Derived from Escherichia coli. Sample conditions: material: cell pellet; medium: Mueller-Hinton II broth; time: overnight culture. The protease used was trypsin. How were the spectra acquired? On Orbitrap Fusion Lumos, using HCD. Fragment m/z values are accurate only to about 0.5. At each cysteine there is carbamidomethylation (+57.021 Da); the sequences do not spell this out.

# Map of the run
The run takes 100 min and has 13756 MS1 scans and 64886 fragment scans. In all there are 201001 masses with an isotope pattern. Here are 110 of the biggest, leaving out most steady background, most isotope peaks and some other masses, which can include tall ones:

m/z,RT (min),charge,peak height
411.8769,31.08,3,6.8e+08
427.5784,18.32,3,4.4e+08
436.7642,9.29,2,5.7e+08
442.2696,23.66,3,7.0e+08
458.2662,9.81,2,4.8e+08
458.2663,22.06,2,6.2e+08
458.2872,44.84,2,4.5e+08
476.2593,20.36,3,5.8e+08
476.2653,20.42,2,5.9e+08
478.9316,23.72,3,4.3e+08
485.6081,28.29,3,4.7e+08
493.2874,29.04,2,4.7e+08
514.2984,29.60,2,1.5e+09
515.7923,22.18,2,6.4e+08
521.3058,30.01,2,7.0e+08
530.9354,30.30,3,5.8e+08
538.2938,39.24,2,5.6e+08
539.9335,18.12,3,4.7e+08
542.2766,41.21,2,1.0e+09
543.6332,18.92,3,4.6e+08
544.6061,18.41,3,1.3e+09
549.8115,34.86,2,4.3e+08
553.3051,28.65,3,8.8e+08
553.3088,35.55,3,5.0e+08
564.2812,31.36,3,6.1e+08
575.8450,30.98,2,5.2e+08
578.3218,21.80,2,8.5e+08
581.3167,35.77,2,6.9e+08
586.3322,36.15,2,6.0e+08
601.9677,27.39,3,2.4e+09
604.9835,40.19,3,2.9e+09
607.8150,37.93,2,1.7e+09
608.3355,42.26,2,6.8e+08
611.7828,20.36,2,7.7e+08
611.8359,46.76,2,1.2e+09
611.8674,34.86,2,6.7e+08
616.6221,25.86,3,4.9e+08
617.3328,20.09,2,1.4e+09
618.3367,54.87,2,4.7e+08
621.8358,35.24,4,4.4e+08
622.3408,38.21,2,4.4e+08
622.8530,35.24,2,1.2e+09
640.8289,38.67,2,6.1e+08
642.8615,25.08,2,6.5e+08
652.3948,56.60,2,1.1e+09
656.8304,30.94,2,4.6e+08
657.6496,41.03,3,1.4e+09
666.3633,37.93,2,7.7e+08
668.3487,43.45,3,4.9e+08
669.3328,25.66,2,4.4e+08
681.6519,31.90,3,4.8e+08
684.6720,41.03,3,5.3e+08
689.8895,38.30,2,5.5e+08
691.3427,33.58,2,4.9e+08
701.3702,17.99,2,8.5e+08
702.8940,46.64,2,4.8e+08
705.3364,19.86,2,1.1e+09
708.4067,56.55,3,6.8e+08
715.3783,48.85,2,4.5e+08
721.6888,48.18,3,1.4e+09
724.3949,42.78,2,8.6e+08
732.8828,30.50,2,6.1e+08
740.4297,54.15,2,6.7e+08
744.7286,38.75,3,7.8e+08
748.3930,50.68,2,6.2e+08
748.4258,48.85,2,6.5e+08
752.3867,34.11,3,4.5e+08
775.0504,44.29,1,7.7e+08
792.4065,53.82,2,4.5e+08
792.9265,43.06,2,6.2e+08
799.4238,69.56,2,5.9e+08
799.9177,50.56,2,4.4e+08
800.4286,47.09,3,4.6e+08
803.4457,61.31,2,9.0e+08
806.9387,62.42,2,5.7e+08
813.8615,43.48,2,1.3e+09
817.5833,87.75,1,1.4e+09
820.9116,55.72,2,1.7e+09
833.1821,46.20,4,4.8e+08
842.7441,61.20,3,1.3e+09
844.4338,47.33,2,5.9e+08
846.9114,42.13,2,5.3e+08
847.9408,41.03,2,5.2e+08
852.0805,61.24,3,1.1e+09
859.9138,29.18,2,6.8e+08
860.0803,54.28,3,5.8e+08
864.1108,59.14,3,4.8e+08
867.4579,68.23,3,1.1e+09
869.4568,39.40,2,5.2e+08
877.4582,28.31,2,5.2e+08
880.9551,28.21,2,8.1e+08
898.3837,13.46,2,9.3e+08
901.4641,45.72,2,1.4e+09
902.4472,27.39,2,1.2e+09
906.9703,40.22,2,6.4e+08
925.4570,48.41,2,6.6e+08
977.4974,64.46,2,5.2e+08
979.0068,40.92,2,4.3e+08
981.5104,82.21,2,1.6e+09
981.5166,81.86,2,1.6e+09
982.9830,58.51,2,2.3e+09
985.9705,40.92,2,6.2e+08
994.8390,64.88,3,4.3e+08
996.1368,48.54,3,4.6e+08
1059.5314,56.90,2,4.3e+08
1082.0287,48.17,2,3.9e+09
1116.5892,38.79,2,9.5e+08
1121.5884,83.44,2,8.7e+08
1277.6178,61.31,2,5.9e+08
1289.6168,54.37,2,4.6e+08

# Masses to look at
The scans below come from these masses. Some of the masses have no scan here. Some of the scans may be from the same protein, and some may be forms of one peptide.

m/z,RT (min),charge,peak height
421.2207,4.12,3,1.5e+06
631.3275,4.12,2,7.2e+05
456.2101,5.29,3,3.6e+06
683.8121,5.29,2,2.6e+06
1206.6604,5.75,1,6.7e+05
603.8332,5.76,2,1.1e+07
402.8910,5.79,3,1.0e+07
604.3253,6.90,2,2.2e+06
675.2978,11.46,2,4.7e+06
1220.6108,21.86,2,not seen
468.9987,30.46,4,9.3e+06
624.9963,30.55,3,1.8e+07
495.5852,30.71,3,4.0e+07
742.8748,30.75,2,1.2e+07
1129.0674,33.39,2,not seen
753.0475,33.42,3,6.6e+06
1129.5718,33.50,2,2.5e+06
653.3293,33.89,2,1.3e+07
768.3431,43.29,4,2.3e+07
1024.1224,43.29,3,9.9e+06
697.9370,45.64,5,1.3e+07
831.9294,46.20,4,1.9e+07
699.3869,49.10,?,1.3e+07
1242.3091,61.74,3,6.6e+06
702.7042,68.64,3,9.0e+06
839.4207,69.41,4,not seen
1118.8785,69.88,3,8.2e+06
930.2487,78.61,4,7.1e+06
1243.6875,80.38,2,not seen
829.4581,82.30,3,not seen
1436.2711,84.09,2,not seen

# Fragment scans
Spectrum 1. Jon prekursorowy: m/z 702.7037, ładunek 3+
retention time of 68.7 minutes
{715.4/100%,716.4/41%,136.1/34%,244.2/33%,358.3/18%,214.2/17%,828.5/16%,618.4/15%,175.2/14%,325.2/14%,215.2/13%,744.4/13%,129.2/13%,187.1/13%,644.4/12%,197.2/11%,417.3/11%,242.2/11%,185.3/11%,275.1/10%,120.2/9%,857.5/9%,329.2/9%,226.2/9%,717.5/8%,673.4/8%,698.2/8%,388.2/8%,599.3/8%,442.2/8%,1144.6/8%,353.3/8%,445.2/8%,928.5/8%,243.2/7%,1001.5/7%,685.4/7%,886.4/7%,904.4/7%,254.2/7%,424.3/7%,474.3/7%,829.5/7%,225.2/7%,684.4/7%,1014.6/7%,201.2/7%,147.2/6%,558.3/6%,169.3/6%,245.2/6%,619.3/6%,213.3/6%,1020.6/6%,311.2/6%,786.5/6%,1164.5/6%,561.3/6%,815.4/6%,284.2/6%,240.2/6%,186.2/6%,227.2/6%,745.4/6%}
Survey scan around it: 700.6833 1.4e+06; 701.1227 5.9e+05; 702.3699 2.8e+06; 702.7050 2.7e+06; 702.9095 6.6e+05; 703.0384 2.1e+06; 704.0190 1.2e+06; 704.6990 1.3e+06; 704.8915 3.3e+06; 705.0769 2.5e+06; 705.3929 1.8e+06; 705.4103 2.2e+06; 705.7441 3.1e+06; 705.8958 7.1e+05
Possible identities:
* ELGYLGSLAICN[+0.9840]VPGSSLVR | 25%
* ELGYLGSLAICNVPGSSLVR via the M+1 peak | 15%
* anything else | 60%
Peaks accounted for under the best match: 136.1 = imm(Y) | 175.2 = y1+ | 225.2 = b2-H2O+ | 358.3 = y7++ | 417.3 = b8++ | 445.2 = b4-H2O+ | 474.3 = y4+ | 558.3 = b5-H2O+ | 561.3 = y5+ | 618.4 = y6+ | 619.3 = y6+ 13C | 698.2 = y7-NH3+ | 715.4 = y7+ | 716.4 = y7+ 13C | 815.4 = b8-H2O+ | 886.4 = b9-H2O+ | 904.4 = b9+

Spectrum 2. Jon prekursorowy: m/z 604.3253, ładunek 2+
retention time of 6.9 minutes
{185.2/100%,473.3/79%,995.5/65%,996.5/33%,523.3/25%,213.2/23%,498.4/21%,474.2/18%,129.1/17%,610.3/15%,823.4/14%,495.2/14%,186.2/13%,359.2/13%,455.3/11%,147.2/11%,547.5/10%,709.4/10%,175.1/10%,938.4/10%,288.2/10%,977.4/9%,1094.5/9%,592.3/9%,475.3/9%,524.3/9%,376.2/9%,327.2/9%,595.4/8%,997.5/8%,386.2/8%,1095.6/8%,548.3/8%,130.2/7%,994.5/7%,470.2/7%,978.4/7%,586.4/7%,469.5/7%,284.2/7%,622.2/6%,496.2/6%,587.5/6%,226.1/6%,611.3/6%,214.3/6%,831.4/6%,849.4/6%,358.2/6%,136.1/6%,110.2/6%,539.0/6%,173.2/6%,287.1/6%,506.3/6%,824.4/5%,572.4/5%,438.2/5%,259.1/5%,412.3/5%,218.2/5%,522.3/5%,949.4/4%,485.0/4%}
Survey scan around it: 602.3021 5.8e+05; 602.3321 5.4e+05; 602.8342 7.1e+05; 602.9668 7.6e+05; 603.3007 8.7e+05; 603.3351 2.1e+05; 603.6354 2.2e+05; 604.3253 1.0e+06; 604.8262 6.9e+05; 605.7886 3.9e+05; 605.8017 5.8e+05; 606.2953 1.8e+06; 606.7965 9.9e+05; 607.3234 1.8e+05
Possible identities:
* IVGN[+0.9840]NVHPGTAK | 85%
* IVGNN[+0.9840]VHPGTAK | 10%
Peaks accounted for under the best match: 129.1 = y1-H2O+ | 147.2 = y1+ | 185.2 = a2+ | 213.2 = b2+ | 218.2 = y2+ | 358.2 = y4-H2O+ | 359.2 = y4-NH3+ | 376.2 = y4+ | 412.3 = y8++ | 455.3 = y5-H2O+ | 473.3 = y5+ | 474.2 = y5+ 13C | 498.4 = y10++ | 592.3 = y6-H2O+ | 595.4 = prec-H2O++ | 610.3 = y6+ | 611.3 = y6+ 13C | 709.4 = y7+ | 823.4 = y8+ | 824.4 = y8+ 13C | 938.4 = y9+ | 977.4 = y10-H2O+ | 995.5 = y10+ | 996.5 = y10+ 13C | 1094.5 = y11+ | 1095.6 = y11+ 13C

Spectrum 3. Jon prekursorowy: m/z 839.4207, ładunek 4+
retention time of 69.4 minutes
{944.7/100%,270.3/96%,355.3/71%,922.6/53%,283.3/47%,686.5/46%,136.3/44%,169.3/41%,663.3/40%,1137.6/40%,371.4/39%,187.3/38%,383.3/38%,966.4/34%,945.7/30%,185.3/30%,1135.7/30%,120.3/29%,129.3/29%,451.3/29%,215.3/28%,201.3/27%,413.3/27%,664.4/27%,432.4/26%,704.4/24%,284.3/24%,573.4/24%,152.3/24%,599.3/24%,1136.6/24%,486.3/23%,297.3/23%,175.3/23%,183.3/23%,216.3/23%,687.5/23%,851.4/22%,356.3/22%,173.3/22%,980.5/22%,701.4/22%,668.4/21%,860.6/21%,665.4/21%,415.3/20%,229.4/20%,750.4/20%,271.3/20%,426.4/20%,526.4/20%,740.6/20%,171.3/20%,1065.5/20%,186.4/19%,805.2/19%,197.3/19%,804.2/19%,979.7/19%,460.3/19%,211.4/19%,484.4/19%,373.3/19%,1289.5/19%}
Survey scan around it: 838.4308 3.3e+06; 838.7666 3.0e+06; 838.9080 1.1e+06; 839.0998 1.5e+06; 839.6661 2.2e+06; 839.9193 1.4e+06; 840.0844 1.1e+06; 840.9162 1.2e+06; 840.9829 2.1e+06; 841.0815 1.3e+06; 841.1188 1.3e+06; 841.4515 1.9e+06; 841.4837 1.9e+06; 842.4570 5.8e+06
Possible identities:
* GTLM[+15.9949]ATLPANVPGDIPAIGFISHVDTSPDCSGK | 90%
Peaks accounted for: 120.3 = imm(F) | 426.4 = y8++ | 451.3 = y4+ | 573.4 = b6-H2O+ | 663.3 = y6+ | 686.5 = b7-H2O+ | 687.5 = b7-H2O+ 13C | 704.4 = b7+ | 750.4 = y7+ | 804.2 = y15++ | 851.4 = y8+ | 860.6 = y16++ | 922.6 = y27+++ | 944.7 = y18++ | 966.4 = y9+ | 979.7 = y29+++ | 1065.5 = y10+ | 1135.7 = y22++ | 1289.5 = y12+

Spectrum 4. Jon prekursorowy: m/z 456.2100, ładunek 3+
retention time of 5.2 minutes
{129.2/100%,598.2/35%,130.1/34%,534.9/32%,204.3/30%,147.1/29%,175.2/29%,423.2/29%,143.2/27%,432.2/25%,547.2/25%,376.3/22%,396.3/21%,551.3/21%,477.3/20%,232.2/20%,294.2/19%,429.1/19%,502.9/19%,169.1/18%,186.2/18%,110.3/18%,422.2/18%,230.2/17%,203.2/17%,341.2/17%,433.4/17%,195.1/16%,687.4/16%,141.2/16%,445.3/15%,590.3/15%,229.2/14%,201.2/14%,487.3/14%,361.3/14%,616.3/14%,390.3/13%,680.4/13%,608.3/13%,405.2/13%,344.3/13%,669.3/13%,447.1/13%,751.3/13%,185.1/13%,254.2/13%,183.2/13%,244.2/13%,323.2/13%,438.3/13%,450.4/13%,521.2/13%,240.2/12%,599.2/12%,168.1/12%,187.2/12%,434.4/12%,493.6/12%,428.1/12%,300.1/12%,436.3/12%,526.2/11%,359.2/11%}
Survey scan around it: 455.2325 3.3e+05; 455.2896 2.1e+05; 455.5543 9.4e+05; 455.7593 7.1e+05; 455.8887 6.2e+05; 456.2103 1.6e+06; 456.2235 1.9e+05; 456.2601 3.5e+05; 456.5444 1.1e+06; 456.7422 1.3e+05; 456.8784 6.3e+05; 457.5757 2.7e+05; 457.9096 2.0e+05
Possible identities:
* QGLDSDAEKEM[+15.9949]K | 99%
Peaks accounted for: 129.2 = y1-H2O+ | 147.1 = y1+ | 168.1 = b2-H2O+ | 169.1 = b2-NH3+ | 186.2 = b2+ | 294.2 = y2+ | 344.3 = b7++ | 376.3 = y6++ | 405.2 = y3-H2O+ | 423.2 = y3+ | 477.3 = y8++ | 534.9 = y9++ | 551.3 = y4+ | 598.2 = b6-H2O+ | 599.2 = b6-H2O+ 13C | 616.3 = b6+ | 680.4 = y5+ | 687.4 = b7+ | 751.3 = y6+

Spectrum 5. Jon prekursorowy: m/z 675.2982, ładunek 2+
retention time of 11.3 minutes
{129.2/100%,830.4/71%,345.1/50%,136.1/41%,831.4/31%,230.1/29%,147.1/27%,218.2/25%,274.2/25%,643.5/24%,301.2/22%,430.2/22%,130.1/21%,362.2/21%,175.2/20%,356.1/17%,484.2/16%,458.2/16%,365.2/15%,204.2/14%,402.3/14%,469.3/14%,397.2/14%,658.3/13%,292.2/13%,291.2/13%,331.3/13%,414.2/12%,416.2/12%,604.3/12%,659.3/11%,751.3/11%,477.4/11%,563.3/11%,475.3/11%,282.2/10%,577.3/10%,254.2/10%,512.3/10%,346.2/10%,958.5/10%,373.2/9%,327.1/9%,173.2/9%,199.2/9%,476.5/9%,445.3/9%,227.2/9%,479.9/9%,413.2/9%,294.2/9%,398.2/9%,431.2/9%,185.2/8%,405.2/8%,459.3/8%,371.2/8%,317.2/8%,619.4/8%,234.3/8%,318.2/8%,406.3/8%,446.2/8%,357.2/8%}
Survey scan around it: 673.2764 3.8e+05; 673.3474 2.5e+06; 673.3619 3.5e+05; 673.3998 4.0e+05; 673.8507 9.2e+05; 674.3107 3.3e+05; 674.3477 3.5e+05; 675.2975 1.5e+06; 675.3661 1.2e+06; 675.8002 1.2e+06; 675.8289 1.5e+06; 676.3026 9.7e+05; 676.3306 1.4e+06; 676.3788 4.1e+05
Relative to scan 4, this peptide measures about 17.03 Da lighter. Recurring here: that scan's y1+, y2+, y6+ and y8++.
Possible identities:
* [-17.0265]-QGLDSDAEKEM[+15.9949]K | 90%
Peaks accounted for: 129.2 = y1-H2O+ | 147.1 = y1+ | 254.2 = a3+ | 282.2 = b3+ | 294.2 = y2+ | 397.2 = b4+ | 405.2 = y3-H2O+ | 477.4 = y8++ | 484.2 = b5+ | 751.3 = y6+

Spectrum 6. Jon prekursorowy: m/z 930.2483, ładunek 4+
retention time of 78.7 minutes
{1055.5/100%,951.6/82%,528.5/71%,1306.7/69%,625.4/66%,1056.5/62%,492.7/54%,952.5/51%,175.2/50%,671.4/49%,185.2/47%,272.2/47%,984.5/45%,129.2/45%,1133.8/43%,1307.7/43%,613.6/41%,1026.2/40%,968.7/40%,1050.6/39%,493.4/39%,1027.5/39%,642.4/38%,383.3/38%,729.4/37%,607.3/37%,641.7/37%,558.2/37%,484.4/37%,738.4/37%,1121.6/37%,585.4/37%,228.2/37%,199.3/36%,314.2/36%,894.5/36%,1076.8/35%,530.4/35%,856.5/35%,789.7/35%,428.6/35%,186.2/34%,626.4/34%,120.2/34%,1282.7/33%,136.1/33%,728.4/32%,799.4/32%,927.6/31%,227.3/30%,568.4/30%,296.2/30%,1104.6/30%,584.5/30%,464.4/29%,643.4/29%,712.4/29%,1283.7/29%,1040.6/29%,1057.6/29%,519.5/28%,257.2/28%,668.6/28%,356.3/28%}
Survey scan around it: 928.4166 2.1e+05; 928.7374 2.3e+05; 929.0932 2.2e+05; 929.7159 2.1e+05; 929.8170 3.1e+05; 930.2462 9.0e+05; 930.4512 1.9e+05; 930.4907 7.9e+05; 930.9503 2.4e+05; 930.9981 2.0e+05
Possible identities: no reliable match

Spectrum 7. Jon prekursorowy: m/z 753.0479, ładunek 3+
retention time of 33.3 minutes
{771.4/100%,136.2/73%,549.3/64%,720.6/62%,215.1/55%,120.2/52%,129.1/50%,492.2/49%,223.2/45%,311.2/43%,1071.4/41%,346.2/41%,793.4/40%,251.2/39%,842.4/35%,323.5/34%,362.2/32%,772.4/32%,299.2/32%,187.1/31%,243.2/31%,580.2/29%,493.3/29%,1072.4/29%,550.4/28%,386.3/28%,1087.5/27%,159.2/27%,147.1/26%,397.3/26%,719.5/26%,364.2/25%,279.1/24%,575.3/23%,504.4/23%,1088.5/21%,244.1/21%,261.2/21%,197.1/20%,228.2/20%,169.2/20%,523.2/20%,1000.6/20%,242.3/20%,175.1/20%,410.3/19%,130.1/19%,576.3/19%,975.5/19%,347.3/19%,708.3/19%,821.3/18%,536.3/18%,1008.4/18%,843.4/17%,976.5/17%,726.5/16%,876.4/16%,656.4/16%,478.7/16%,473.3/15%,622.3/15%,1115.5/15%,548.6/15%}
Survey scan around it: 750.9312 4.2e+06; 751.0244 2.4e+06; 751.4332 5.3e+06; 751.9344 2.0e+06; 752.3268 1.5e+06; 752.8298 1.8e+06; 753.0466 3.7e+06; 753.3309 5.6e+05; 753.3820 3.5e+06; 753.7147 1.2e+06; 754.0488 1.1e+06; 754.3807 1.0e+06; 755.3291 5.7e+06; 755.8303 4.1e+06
Possible identities:
* HIIQGPM[+15.9949]YDVSGTAPVNVTNK | 99%
Peaks accounted for: 129.1 = y1-H2O+ | 136.2 = imm(Y) | 147.1 = y1+ | 223.2 = a2+ | 243.2 = y2-H2O+ | 251.2 = b2+ | 261.2 = y2+ | 346.2 = b3-H2O+ | 362.2 = y3+ | 364.2 = b3+ | 386.3 = y7++ | 397.3 = b7++ | 478.7 = b8++ | 492.2 = b4+ | 536.3 = b9++ | 549.3 = b5+ | 550.4 = b5+ 13C | 575.3 = y5+ | 656.4 = y6-H2O+ | 708.3 = b13++ | 771.4 = y7+ | 772.4 = y7+ 13C | 793.4 = b7+ | 842.4 = y8+ | 843.4 = y8+ 13C | 1000.6 = y10+ | 1071.4 = b9+ | 1072.4 = b9+ 13C | 1087.5 = y11+ | 1088.5 = y11+ 13C

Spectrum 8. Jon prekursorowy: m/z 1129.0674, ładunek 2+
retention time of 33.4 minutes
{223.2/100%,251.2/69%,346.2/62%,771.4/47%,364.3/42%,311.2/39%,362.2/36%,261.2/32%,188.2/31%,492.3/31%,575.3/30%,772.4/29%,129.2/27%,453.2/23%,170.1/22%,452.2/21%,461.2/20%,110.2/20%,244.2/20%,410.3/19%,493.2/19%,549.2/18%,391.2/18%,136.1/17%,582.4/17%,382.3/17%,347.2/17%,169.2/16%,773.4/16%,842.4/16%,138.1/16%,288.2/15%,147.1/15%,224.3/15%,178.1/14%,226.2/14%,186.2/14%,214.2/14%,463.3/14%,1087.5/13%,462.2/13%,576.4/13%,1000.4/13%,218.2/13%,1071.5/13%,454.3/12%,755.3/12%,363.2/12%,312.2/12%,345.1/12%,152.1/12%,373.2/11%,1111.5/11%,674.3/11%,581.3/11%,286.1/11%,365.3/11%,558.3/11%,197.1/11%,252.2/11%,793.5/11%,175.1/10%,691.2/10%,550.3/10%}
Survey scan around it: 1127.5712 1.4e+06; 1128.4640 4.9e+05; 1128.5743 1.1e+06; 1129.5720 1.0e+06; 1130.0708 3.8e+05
The same neutral mass as scan 7, in a different charge state and at about the same time. The peaks in common include that scan's y1+, y2+, y3+, y5+, y7+, y8+, y10+ and y11+.
Possible identities:
* HIIQGPM[+15.9949]YDVSGTAPVNVTNK | 99%
Peaks accounted for: 129.2 = y1-H2O+ | 136.1 = imm(Y) | 147.1 = y1+ | 223.2 = a2+ | 244.2 = y2-NH3+ | 251.2 = b2+ | 261.2 = y2+ | 346.2 = b3-H2O+ | 362.2 = y3+ | 363.2 = y3+ 13C | 364.3 = b3+ | 365.3 = b3+ 13C | 461.2 = y4+ | 492.3 = b4+ | 549.2 = b5+ | 558.3 = y5-NH3+ | 575.3 = y5+ | 576.4 = y5+ 13C | 674.3 = y6+ | 771.4 = y7+ | 772.4 = y7+ 13C | 793.5 = b7+ | 842.4 = y8+ | 1000.4 = y10+ | 1071.5 = b9+ | 1087.5 = y11+

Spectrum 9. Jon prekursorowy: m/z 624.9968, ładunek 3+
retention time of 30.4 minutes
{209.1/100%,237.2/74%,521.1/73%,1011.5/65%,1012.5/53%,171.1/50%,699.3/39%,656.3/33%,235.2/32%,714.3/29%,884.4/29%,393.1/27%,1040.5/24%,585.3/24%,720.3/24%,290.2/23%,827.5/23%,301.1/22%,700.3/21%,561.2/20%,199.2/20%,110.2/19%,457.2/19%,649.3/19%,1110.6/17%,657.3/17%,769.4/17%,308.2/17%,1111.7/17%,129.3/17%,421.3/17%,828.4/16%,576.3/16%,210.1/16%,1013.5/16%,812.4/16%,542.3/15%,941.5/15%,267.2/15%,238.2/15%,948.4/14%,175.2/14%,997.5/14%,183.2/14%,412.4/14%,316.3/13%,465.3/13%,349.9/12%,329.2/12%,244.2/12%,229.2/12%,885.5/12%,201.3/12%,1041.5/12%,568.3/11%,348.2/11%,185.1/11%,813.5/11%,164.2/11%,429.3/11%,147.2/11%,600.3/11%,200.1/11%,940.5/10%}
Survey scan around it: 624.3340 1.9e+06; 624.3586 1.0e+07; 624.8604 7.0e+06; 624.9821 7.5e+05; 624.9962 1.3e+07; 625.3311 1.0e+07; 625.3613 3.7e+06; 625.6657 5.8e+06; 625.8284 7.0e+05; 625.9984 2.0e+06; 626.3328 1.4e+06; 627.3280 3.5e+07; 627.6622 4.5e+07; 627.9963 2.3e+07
Possible identities:
* VVEHPHILDIAQQAM[+15.9949]R | 99%
Peaks accounted for: 171.1 = a2+ | 175.2 = y1+ | 199.2 = b2+ | 393.1 = y3+ | 465.3 = b4+ | 521.1 = y4+ | 568.3 = b10-H2O++ | 649.3 = y5+ | 656.3 = y11++ | 699.3 = b6+ | 700.3 = b6+ 13C | 720.3 = y6+ | 812.4 = b7+ | 948.4 = y8+ | 1040.5 = b9+ | 1041.5 = b9+ 13C

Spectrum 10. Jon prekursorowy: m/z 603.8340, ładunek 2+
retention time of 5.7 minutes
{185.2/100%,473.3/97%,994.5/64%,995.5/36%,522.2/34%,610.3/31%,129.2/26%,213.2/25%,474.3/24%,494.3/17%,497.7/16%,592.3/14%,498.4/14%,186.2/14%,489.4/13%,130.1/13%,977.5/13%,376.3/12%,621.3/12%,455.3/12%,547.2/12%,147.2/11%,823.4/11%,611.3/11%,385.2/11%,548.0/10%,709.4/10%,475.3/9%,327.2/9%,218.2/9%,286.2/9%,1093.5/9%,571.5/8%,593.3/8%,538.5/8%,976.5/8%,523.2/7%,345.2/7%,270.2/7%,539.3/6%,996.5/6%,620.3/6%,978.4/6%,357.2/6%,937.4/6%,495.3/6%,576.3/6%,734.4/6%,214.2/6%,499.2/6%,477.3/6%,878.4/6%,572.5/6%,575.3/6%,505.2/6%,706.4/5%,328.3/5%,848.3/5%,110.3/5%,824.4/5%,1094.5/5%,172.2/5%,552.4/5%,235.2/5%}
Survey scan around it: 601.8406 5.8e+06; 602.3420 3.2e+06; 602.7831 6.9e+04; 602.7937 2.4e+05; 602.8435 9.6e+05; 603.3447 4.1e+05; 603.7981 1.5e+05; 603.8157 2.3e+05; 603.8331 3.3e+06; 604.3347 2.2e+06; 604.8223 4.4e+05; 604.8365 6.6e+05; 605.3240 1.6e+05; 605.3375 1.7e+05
Relative to scan 2, this peptide measures about 0.98 Da lighter. Recurring here: scan 2's b2+, y1+, y2+, y4+, y5+, y6+, y7+ and y8+.
Possible identities:
* IVGNNVHPGTAK | 99%
Peaks accounted for: 129.2 = y1-H2O+ | 147.2 = y1+ | 185.2 = a2+ | 213.2 = b2+ | 218.2 = y2+ | 270.2 = b3+ | 376.3 = y4+ | 455.3 = y5-H2O+ | 473.3 = y5+ | 474.3 = y5+ 13C | 497.7 = y10++ | 498.4 = b5+ | 499.2 = b5+ 13C | 592.3 = y6-H2O+ | 610.3 = y6+ | 611.3 = y6+ 13C | 706.4 = a7+ | 709.4 = y7+ | 734.4 = b7+ | 823.4 = y8+ | 824.4 = y8+ 13C | 937.4 = y9+ | 976.5 = y10-H2O+ | 977.5 = y10-NH3+ | 978.4 = y10-NH3+ 13C | 994.5 = y10+ | 995.5 = y10+ 13C | 1093.5 = y11+ | 1094.5 = y11+ 13C

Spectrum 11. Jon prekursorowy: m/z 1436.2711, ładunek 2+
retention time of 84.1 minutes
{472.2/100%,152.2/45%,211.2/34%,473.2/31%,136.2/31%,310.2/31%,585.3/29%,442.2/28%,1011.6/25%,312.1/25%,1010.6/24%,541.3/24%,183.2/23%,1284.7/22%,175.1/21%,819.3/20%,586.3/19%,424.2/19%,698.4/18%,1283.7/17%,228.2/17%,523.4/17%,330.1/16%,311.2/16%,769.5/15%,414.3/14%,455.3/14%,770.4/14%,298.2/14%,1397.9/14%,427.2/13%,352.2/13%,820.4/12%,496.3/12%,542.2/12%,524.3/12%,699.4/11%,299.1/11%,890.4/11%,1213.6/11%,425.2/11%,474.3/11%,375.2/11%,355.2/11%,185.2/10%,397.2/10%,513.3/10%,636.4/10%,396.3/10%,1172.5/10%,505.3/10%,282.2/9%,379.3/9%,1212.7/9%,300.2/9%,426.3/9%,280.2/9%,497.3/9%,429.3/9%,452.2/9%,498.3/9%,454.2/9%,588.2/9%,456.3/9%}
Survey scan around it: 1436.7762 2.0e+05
Possible identities:
* SGSPLVIGLGM[+15.9949]GENFIASDQLALLPVTR | 90%
Peaks accounted for: 175.1 = y1+ | 375.2 = y3+ | 424.2 = b5-H2O+ | 442.2 = b5+ | 454.2 = y4-H2O+ | 455.3 = y4-NH3+ | 472.2 = y4+ | 473.2 = y4+ 13C | 513.3 = a6+ | 541.3 = b6+ | 542.2 = b6+ 13C | 585.3 = y5+ | 636.4 = b7-H2O+ | 698.4 = y6+ | 769.5 = y7+ | 1010.6 = y9+ | 1212.7 = y11+ | 1283.7 = y12+

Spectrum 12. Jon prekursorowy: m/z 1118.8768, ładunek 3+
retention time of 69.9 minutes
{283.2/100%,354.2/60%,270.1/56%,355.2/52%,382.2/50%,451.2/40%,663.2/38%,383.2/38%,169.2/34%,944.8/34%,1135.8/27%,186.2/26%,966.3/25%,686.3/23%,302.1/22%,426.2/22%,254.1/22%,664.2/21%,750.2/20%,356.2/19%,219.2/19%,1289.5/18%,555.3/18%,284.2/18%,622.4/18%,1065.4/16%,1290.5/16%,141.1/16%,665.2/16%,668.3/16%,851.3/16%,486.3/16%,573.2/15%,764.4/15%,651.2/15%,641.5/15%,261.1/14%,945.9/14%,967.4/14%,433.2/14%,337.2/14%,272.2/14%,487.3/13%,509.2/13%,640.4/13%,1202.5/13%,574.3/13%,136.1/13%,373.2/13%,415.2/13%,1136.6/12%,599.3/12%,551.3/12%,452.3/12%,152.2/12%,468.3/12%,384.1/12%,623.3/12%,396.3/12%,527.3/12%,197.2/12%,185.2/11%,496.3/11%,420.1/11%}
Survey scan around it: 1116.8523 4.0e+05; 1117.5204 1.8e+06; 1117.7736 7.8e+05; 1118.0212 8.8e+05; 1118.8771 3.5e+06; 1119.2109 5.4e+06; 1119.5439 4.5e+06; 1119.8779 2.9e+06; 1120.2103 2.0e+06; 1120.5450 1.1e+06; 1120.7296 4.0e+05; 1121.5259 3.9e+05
The same neutral mass as scan 3, in a different charge state. Shared peaks include that scan's y7+, y8+, y8++, y9+, y10+, y12+, y18++ and y22++.
Possible identities:
* GTLM[+15.9949]ATLPANVPGDIPAIGFISHVDTSPDCSGK | 90%
Peaks accounted for: 141.1 = b2-H2O+ | 254.1 = b3-H2O+ | 272.2 = b3+ | 426.2 = y8++ | 451.2 = y4+ | 452.3 = y4+ 13C | 573.2 = b6-H2O+ | 663.2 = y6+ | 664.2 = y6+ 13C | 686.3 = b7-H2O+ | 750.2 = y7+ | 851.3 = y8+ | 944.8 = y18++ | 966.3 = y9+ | 967.4 = y9+ 13C | 1065.4 = y10+ | 1135.8 = y22++ | 1202.5 = y11+ | 1289.5 = y12+ | 1290.5 = y12+ 13C

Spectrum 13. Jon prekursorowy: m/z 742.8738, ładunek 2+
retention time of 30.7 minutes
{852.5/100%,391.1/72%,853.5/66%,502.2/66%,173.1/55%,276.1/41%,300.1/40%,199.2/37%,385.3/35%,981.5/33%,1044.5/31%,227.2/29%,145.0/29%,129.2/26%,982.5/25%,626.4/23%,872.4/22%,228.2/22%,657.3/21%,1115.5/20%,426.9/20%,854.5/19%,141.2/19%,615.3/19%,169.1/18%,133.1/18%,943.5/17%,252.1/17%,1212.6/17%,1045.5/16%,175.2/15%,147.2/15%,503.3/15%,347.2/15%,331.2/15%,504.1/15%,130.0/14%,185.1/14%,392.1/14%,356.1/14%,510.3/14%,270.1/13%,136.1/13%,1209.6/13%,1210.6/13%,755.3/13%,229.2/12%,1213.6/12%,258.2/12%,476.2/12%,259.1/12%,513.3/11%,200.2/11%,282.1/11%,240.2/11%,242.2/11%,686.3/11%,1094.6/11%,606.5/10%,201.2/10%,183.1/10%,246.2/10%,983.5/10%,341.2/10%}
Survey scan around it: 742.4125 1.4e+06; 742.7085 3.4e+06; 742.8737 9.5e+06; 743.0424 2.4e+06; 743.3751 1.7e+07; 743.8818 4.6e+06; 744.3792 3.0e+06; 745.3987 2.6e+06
Possible identities:
* DCDIEPELKPIR | 99%
Peaks accounted for: 175.2 = y1+ | 270.1 = y2-H2O+ | 276.1 = b2+ | 385.3 = y3+ | 391.1 = b3+ | 392.1 = b3+ 13C | 426.9 = y7++ | 476.2 = a4+ | 513.3 = y4+ | 626.4 = y5+ | 852.5 = y7+ | 853.5 = y7+ 13C | 981.5 = y8+ | 982.5 = y8+ 13C | 1094.6 = y9+ | 1209.6 = y10+

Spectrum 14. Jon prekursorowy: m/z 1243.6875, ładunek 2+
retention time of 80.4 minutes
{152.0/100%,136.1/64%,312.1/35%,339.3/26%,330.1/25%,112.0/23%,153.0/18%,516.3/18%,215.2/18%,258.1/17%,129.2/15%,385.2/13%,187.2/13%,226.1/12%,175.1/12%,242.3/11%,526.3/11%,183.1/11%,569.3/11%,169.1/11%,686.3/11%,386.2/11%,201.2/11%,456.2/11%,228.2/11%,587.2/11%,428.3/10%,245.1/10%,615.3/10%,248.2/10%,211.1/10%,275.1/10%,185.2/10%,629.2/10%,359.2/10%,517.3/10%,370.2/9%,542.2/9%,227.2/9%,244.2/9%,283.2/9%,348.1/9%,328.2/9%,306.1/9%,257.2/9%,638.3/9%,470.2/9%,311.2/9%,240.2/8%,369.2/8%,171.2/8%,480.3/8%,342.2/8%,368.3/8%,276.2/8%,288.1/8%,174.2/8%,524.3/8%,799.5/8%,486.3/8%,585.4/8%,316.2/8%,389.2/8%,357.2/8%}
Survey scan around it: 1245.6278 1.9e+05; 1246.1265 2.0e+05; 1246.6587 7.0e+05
Possible identities:
* TLLGADDKAGIAEIM[+15.9949]TALAVLQQK | 90%
Peaks accounted for: 187.2 = a2+ | 215.2 = b2+ | 258.1 = y2-NH3+ | 275.1 = y2+ | 328.2 = b3+ | 357.2 = a4+ | 385.2 = b4+ | 428.3 = a5+ | 456.2 = b5+ | 516.3 = y4+ | 615.3 = y5+ | 686.3 = b7+ or y6+ | 799.5 = y7+

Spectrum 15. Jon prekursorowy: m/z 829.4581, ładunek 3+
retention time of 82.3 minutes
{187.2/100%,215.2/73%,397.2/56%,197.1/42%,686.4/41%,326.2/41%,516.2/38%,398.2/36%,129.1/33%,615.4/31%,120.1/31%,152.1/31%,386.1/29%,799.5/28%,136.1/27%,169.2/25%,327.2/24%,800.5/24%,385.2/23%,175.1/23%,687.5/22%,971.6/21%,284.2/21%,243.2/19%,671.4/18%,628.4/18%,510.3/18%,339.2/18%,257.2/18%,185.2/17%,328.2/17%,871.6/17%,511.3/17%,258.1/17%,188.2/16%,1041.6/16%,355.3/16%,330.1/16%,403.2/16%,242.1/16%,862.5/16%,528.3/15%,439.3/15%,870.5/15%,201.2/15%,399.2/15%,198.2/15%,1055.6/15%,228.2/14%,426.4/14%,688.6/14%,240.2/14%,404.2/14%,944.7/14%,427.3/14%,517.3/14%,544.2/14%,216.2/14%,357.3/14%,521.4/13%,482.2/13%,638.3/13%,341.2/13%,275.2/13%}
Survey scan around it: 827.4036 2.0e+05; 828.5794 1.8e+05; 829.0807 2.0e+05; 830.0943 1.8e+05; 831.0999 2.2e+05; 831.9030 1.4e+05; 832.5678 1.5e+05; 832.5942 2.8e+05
Same neutral mass as scan 14, in a different charge state, but 2 min later. Recurring here: that scan's b2+, b4+, y2+, y4+, y5+ and y7+.
Possible identities:
* TLLGADDKAGIAEIM[+15.9949]TALAVLQQK | 99%
Peaks accounted for: 129.1 = y1-H2O+ | 187.2 = a2+ | 197.1 = b2-H2O+ | 215.2 = b2+ | 275.2 = y2+ | 357.3 = a4+ | 385.2 = b4+ | 403.2 = y3+ | 516.2 = y4+ | 517.3 = y4+ 13C | 528.3 = b11++ | 615.4 = y5+ | 628.4 = b13++ | 686.4 = y6+ or b7+ | 799.5 = y7+ | 870.5 = y8+ | 971.6 = y9+ | 1055.6 = b11+

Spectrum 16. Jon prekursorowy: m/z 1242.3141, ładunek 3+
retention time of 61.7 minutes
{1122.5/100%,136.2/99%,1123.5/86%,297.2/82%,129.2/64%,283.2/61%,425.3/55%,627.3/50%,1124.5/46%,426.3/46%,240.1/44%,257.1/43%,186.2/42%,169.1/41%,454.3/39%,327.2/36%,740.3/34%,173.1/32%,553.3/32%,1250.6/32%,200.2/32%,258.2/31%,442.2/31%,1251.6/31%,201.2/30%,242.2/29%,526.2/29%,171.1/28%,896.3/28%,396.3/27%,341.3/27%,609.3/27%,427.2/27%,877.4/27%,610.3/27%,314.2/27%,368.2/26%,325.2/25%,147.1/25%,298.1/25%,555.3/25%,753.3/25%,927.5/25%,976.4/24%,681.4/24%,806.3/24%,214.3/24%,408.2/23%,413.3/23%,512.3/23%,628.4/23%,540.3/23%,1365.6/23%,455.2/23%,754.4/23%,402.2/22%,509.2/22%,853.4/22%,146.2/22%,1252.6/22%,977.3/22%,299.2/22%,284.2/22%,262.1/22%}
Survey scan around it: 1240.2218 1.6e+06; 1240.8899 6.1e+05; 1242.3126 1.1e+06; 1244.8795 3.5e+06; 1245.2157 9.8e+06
Possible identities: no reliable match

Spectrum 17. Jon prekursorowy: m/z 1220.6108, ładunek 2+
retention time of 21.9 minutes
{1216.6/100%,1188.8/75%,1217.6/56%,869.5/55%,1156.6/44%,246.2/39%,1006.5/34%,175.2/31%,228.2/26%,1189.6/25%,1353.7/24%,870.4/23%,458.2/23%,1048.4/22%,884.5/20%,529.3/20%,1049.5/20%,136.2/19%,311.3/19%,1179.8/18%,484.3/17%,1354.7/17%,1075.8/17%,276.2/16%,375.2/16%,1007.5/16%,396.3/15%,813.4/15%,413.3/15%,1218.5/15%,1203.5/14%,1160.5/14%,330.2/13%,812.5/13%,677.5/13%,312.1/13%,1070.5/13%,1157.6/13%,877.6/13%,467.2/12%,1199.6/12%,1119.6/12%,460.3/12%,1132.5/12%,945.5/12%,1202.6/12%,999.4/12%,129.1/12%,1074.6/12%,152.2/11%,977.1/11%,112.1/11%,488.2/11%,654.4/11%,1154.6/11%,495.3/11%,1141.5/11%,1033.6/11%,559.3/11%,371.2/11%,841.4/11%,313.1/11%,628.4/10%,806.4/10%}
Possible identities:
* VQM[+15.9949]LAQAAEEHPLHGGTGIAHTR | 99%
Peaks accounted for: 175.2 = y1+ | 228.2 = b2+ | 276.2 = y2+ | 375.2 = b3+ | 396.3 = y3-NH3+ | 413.3 = y3+ | 460.3 = a4+ | 467.2 = y4-NH3+ | 484.3 = y4+ | 488.2 = b4+ | 559.3 = b5+ | 654.4 = y6+ | 677.5 = y13++ | 812.5 = y8+ or b8-NH3+ | 869.5 = y9+ | 870.4 = y9+ 13C | 877.6 = y17++ | 977.1 = y19++ | 1006.5 = y10+ | 1007.5 = y10+ 13C | 1033.6 = y20++ | 1070.5 = b10-NH3+ | 1119.6 = y11+ | 1216.6 = y12+ | 1217.6 = y12+ 13C | 1353.7 = y13+ | 1354.7 = y13+ 13C

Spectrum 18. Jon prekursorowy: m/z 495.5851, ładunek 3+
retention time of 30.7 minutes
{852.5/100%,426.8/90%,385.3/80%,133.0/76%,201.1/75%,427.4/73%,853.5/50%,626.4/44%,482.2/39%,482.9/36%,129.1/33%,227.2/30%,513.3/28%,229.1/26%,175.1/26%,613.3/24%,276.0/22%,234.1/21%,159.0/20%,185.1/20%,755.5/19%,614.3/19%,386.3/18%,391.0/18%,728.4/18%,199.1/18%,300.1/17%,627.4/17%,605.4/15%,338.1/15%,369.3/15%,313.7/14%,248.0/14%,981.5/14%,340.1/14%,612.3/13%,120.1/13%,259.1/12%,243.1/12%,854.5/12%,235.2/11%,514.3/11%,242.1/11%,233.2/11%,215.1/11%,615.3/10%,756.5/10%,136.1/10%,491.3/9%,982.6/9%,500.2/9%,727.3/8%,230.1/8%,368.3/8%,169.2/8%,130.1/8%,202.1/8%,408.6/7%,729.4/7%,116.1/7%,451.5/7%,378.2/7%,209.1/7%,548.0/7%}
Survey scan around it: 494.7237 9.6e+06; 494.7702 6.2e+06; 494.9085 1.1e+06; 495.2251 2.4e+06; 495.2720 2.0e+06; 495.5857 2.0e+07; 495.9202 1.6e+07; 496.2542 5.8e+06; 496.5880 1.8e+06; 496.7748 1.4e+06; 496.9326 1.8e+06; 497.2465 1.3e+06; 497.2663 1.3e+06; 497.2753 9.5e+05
Same neutral mass as scan 13, at another charge and at about the same time. Shared peaks include that scan's b3+, y1+, y3+, y4+, y5+, y7+, y7++ and y8+.
Possible identities:
* DCDIEPELKPIR | 99%
Peaks accounted for: 175.1 = y1+ | 248.0 = a2+ | 276.0 = b2+ | 313.7 = y5++ | 378.2 = y6++ | 385.3 = y3+ | 386.3 = y3+ 13C | 391.0 = b3+ | 426.8 = y7++ | 482.2 = y8-H2O++ | 491.3 = y8++ | 513.3 = y4+ | 514.3 = y4+ 13C | 548.0 = y9++ | 605.4 = y10++ | 626.4 = y5+ | 627.4 = y5+ 13C | 755.5 = y6+ | 756.5 = y6+ 13C | 852.5 = y7+ | 853.5 = y7+ 13C | 981.5 = y8+ | 982.6 = y8+ 13C

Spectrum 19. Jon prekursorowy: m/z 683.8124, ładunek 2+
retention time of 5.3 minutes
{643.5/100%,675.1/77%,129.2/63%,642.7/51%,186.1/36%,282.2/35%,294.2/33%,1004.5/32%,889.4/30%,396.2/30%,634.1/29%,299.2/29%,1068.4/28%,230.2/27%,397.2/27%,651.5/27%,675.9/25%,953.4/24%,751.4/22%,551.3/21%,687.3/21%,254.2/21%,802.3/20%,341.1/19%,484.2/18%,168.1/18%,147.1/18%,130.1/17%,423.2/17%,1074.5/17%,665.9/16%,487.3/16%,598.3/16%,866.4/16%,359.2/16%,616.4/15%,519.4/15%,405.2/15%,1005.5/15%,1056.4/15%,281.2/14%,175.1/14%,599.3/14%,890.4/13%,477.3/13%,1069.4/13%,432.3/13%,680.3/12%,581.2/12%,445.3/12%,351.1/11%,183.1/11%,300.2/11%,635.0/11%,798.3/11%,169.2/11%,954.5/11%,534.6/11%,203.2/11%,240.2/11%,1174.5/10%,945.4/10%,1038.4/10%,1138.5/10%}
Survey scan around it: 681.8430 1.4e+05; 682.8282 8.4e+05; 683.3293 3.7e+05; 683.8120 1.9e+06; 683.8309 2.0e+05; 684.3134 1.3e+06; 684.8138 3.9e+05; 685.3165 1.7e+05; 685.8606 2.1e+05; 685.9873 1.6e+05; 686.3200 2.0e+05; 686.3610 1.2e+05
The same neutral mass as scan 4, at another charge and at about the same time. Recurring here: that scan's b7+, y1+, y2+, y3+, y4+, y5+, y6+ and y8++.
Possible identities:
* QGLDSDAEKEM[+15.9949]K | 99%
Peaks accounted for: 129.2 = y1-H2O+ | 147.1 = y1+ | 168.1 = b2-H2O+ | 186.1 = b2+ | 281.2 = b3-H2O+ | 282.2 = b3-NH3+ | 294.2 = y2+ | 299.2 = b3+ | 396.2 = b4-H2O+ | 423.2 = y3+ | 477.3 = y8++ | 484.2 = b5-NH3+ | 551.3 = y4+ | 598.3 = b6-H2O+ | 616.4 = b6+ | 675.1 = prec-H2O++ | 680.3 = y5+ | 687.3 = b7+ | 751.4 = y6+ | 798.3 = b8-H2O+ | 866.4 = y7+ | 953.4 = y8+ | 954.5 = y8+ 13C | 1056.4 = b10-NH3+ | 1068.4 = y9+ | 1069.4 = y9+ 13C

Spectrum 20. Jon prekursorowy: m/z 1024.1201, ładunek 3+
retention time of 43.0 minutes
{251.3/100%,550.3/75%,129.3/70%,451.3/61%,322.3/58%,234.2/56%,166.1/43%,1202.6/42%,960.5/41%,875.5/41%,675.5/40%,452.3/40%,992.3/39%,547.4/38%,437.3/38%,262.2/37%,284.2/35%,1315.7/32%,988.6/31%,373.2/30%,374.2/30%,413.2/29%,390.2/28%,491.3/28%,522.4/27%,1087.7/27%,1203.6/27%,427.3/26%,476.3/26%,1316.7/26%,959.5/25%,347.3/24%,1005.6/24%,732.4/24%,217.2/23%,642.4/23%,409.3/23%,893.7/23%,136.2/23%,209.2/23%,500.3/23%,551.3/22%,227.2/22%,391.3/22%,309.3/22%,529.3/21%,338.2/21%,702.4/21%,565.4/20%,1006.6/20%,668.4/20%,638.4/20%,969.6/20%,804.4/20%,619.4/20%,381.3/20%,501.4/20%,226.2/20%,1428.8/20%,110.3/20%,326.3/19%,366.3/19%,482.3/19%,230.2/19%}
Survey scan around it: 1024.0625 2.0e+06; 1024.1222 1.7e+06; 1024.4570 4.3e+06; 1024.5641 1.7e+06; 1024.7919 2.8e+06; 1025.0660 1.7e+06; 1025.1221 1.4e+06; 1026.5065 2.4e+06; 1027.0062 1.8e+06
Possible identities:
* IHAEVPADESPEM[+15.9949]TEGYEGFYHLASM[+15.9949]K | 90%
Peaks accounted for: 129.3 = y1-H2O+ | 136.2 = imm(Y) | 226.2 = b4++ | 251.3 = b2+ | 322.3 = b3+ | 381.3 = y3+ | 451.3 = b4+ | 452.3 = y4+ | 522.4 = a5+ | 547.4 = y5-H2O+ | 550.3 = b5+ | 551.3 = b5+ 13C | 565.4 = y5+ | 638.4 = b12++ | 642.4 = y16+++ | 702.4 = y6+

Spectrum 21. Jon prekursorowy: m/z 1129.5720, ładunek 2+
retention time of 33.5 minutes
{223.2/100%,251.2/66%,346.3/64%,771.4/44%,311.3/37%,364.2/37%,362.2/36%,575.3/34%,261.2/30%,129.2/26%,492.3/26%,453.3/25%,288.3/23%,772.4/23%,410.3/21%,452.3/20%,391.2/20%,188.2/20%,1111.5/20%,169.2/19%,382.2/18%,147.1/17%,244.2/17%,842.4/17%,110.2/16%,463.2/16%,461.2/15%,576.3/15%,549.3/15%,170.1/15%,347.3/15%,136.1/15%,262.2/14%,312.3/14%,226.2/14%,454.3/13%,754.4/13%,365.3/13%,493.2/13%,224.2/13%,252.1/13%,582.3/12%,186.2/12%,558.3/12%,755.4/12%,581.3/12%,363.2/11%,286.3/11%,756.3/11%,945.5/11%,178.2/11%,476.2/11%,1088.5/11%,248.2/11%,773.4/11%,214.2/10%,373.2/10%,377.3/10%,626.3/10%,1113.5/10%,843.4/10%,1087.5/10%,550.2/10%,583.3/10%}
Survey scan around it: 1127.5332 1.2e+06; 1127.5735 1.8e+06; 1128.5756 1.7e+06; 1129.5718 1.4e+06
Possible identities:
* HIIQGPM[+15.9949]YDVSGTAPVNVTNK via the M+1 peak | 98%
Peaks accounted for: 129.2 = y1-H2O+ | 136.1 = imm(Y) | 147.1 = y1+ | 223.2 = a2+ | 244.2 = y2-NH3+ | 251.2 = b2+ | 261.2 = y2+ | 346.3 = b3-H2O+ | 362.2 = y3+ | 363.2 = y3+ 13C | 364.2 = b3+ | 365.3 = b3+ 13C | 461.2 = y4+ | 492.3 = b4+ | 549.3 = b5+ | 558.3 = y5-NH3+ | 575.3 = y5+ | 576.3 = y5+ 13C | 754.4 = y7-NH3+ | 771.4 = y7+ | 772.4 = y7+ 13C | 842.4 = y8+ | 843.4 = y8+ 13C | 1087.5 = y11+

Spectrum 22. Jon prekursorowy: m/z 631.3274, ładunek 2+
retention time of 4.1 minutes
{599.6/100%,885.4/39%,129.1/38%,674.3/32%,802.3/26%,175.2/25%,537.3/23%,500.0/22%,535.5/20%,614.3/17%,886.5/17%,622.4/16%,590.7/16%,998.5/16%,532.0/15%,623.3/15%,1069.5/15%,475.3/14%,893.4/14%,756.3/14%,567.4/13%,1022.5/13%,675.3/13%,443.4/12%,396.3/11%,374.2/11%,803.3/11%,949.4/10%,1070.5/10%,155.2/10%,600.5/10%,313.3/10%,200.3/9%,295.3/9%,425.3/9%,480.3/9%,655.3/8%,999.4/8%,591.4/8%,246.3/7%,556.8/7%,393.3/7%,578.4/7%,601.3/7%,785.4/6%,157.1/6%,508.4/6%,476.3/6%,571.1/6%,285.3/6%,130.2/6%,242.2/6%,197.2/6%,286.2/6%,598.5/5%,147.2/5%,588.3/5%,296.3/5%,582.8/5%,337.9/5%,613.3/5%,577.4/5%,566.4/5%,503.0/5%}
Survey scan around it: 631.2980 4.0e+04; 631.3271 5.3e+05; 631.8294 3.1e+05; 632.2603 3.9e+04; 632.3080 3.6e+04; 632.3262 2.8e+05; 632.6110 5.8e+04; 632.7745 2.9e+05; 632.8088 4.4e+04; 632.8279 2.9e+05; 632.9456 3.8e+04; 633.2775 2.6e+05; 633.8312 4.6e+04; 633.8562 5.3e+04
Possible identities:
* KAIM[+15.9949]QHYQAR | 99%
Peaks accounted for: 157.1 = y1-H2O+ | 175.2 = y1+ | 200.3 = b2+ | 246.3 = y2+ | 285.3 = a3+ | 295.3 = b3-H2O+ | 313.3 = b3+ | 337.9 = y5++ | 374.2 = y3+ | 443.4 = b4-NH3+ | 475.3 = y7++ | 532.0 = y8++ | 537.3 = y4+ | 567.4 = y9++ | 571.1 = b5-NH3+ | 588.3 = b5+ | 622.4 = prec-H2O++ | 674.3 = y5+ | 675.3 = y5+ 13C | 785.4 = y6-NH3+ | 802.3 = y6+ | 803.3 = y6+ 13C | 949.4 = y7+ | 998.5 = b8-H2O+ | 1069.5 = b9-H2O+

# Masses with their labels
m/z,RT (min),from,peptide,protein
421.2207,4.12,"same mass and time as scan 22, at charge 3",KAIM[+15.9949]QHYQAR,alaA
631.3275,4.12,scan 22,KAIM[+15.9949]QHYQAR,alaA
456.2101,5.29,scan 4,QGLDSDAEKEM[+15.9949]K,dsbC
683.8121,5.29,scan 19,QGLDSDAEKEM[+15.9949]K,dsbC
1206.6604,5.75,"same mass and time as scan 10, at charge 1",IVGNNVHPGTAK,pepT
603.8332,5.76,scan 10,IVGNNVHPGTAK,pepT
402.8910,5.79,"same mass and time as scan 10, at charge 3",IVGNNVHPGTAK,pepT
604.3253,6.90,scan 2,IVGN[+0.9840]NVHPGTAK (site uncertain),pepT
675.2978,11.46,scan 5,[-17.0265]-QGLDSDAEKEM[+15.9949]K,dsbC
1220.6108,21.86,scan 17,VQM[+15.9949]LAQAAEEHPLHGGTGIAHTR,glmS
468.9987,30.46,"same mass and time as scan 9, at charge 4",VVEHPHILDIAQQAM[+15.9949]R,pepT
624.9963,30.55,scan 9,VVEHPHILDIAQQAM[+15.9949]R,pepT
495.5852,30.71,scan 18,DCDIEPELKPIR,pepT
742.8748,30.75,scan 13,DCDIEPELKPIR,pepT
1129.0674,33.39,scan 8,HIIQGPM[+15.9949]YDVSGTAPVNVTNK,dsbC
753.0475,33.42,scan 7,HIIQGPM[+15.9949]YDVSGTAPVNVTNK,dsbC
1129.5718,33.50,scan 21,HIIQGPM[+15.9949]YDVSGTAPVNVTNK via the M+1 peak,dsbC
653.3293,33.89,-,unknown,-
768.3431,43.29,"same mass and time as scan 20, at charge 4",IHAEVPADESPEM[+15.9949]TEGYEGFYHLASM[+15.9949]K,pepT
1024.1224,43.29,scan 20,IHAEVPADESPEM[+15.9949]TEGYEGFYHLASM[+15.9949]K,pepT
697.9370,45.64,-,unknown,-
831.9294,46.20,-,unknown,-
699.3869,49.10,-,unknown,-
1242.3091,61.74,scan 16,unknown,-
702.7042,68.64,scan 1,ELGYLGSLAICN[+0.9840]VPGSSLVR (only a guess),"glmS, if the peptide is right"
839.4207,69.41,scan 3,GTLM[+15.9949]ATLPANVPGDIPAIGFISHVDTSPDCSGK,pepT
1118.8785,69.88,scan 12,GTLM[+15.9949]ATLPANVPGDIPAIGFISHVDTSPDCSGK,pepT
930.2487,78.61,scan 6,unknown,-
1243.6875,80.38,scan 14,TLLGADDKAGIAEIM[+15.9949]TALAVLQQK,pepT
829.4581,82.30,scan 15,TLLGADDKAGIAEIM[+15.9949]TALAVLQQK,pepT
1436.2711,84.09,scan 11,SGSPLVIGLGM[+15.9949]GENFIASDQLALLPVTR,glmS

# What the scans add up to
- Scans 2, 3, 9, 10, 12, 13, 14, 15, 18 and 20: 6 peptides of Peptidase T (pepT, P65804). These scans cover residues 56-88, 135-158, 217-228, 241-267 and 326-353 of its 408 residues.
- Scans 4, 5, 7, 8, 19 and 21: 2 peptides of Thiol:disulfide interchange protein DsbC (dsbC, P0AEG7). These scans cover residues 65-85 and 146-157 of its 236 residues.
- Scans 11 and 17: 2 peptides of Glutamine--fructose-6-phosphate aminotransferase [isomerizing] (glmS, Q8XEG2). These scans cover residues 52-74 and 175-202 of its 609 residues. Scan 1 may belong here too.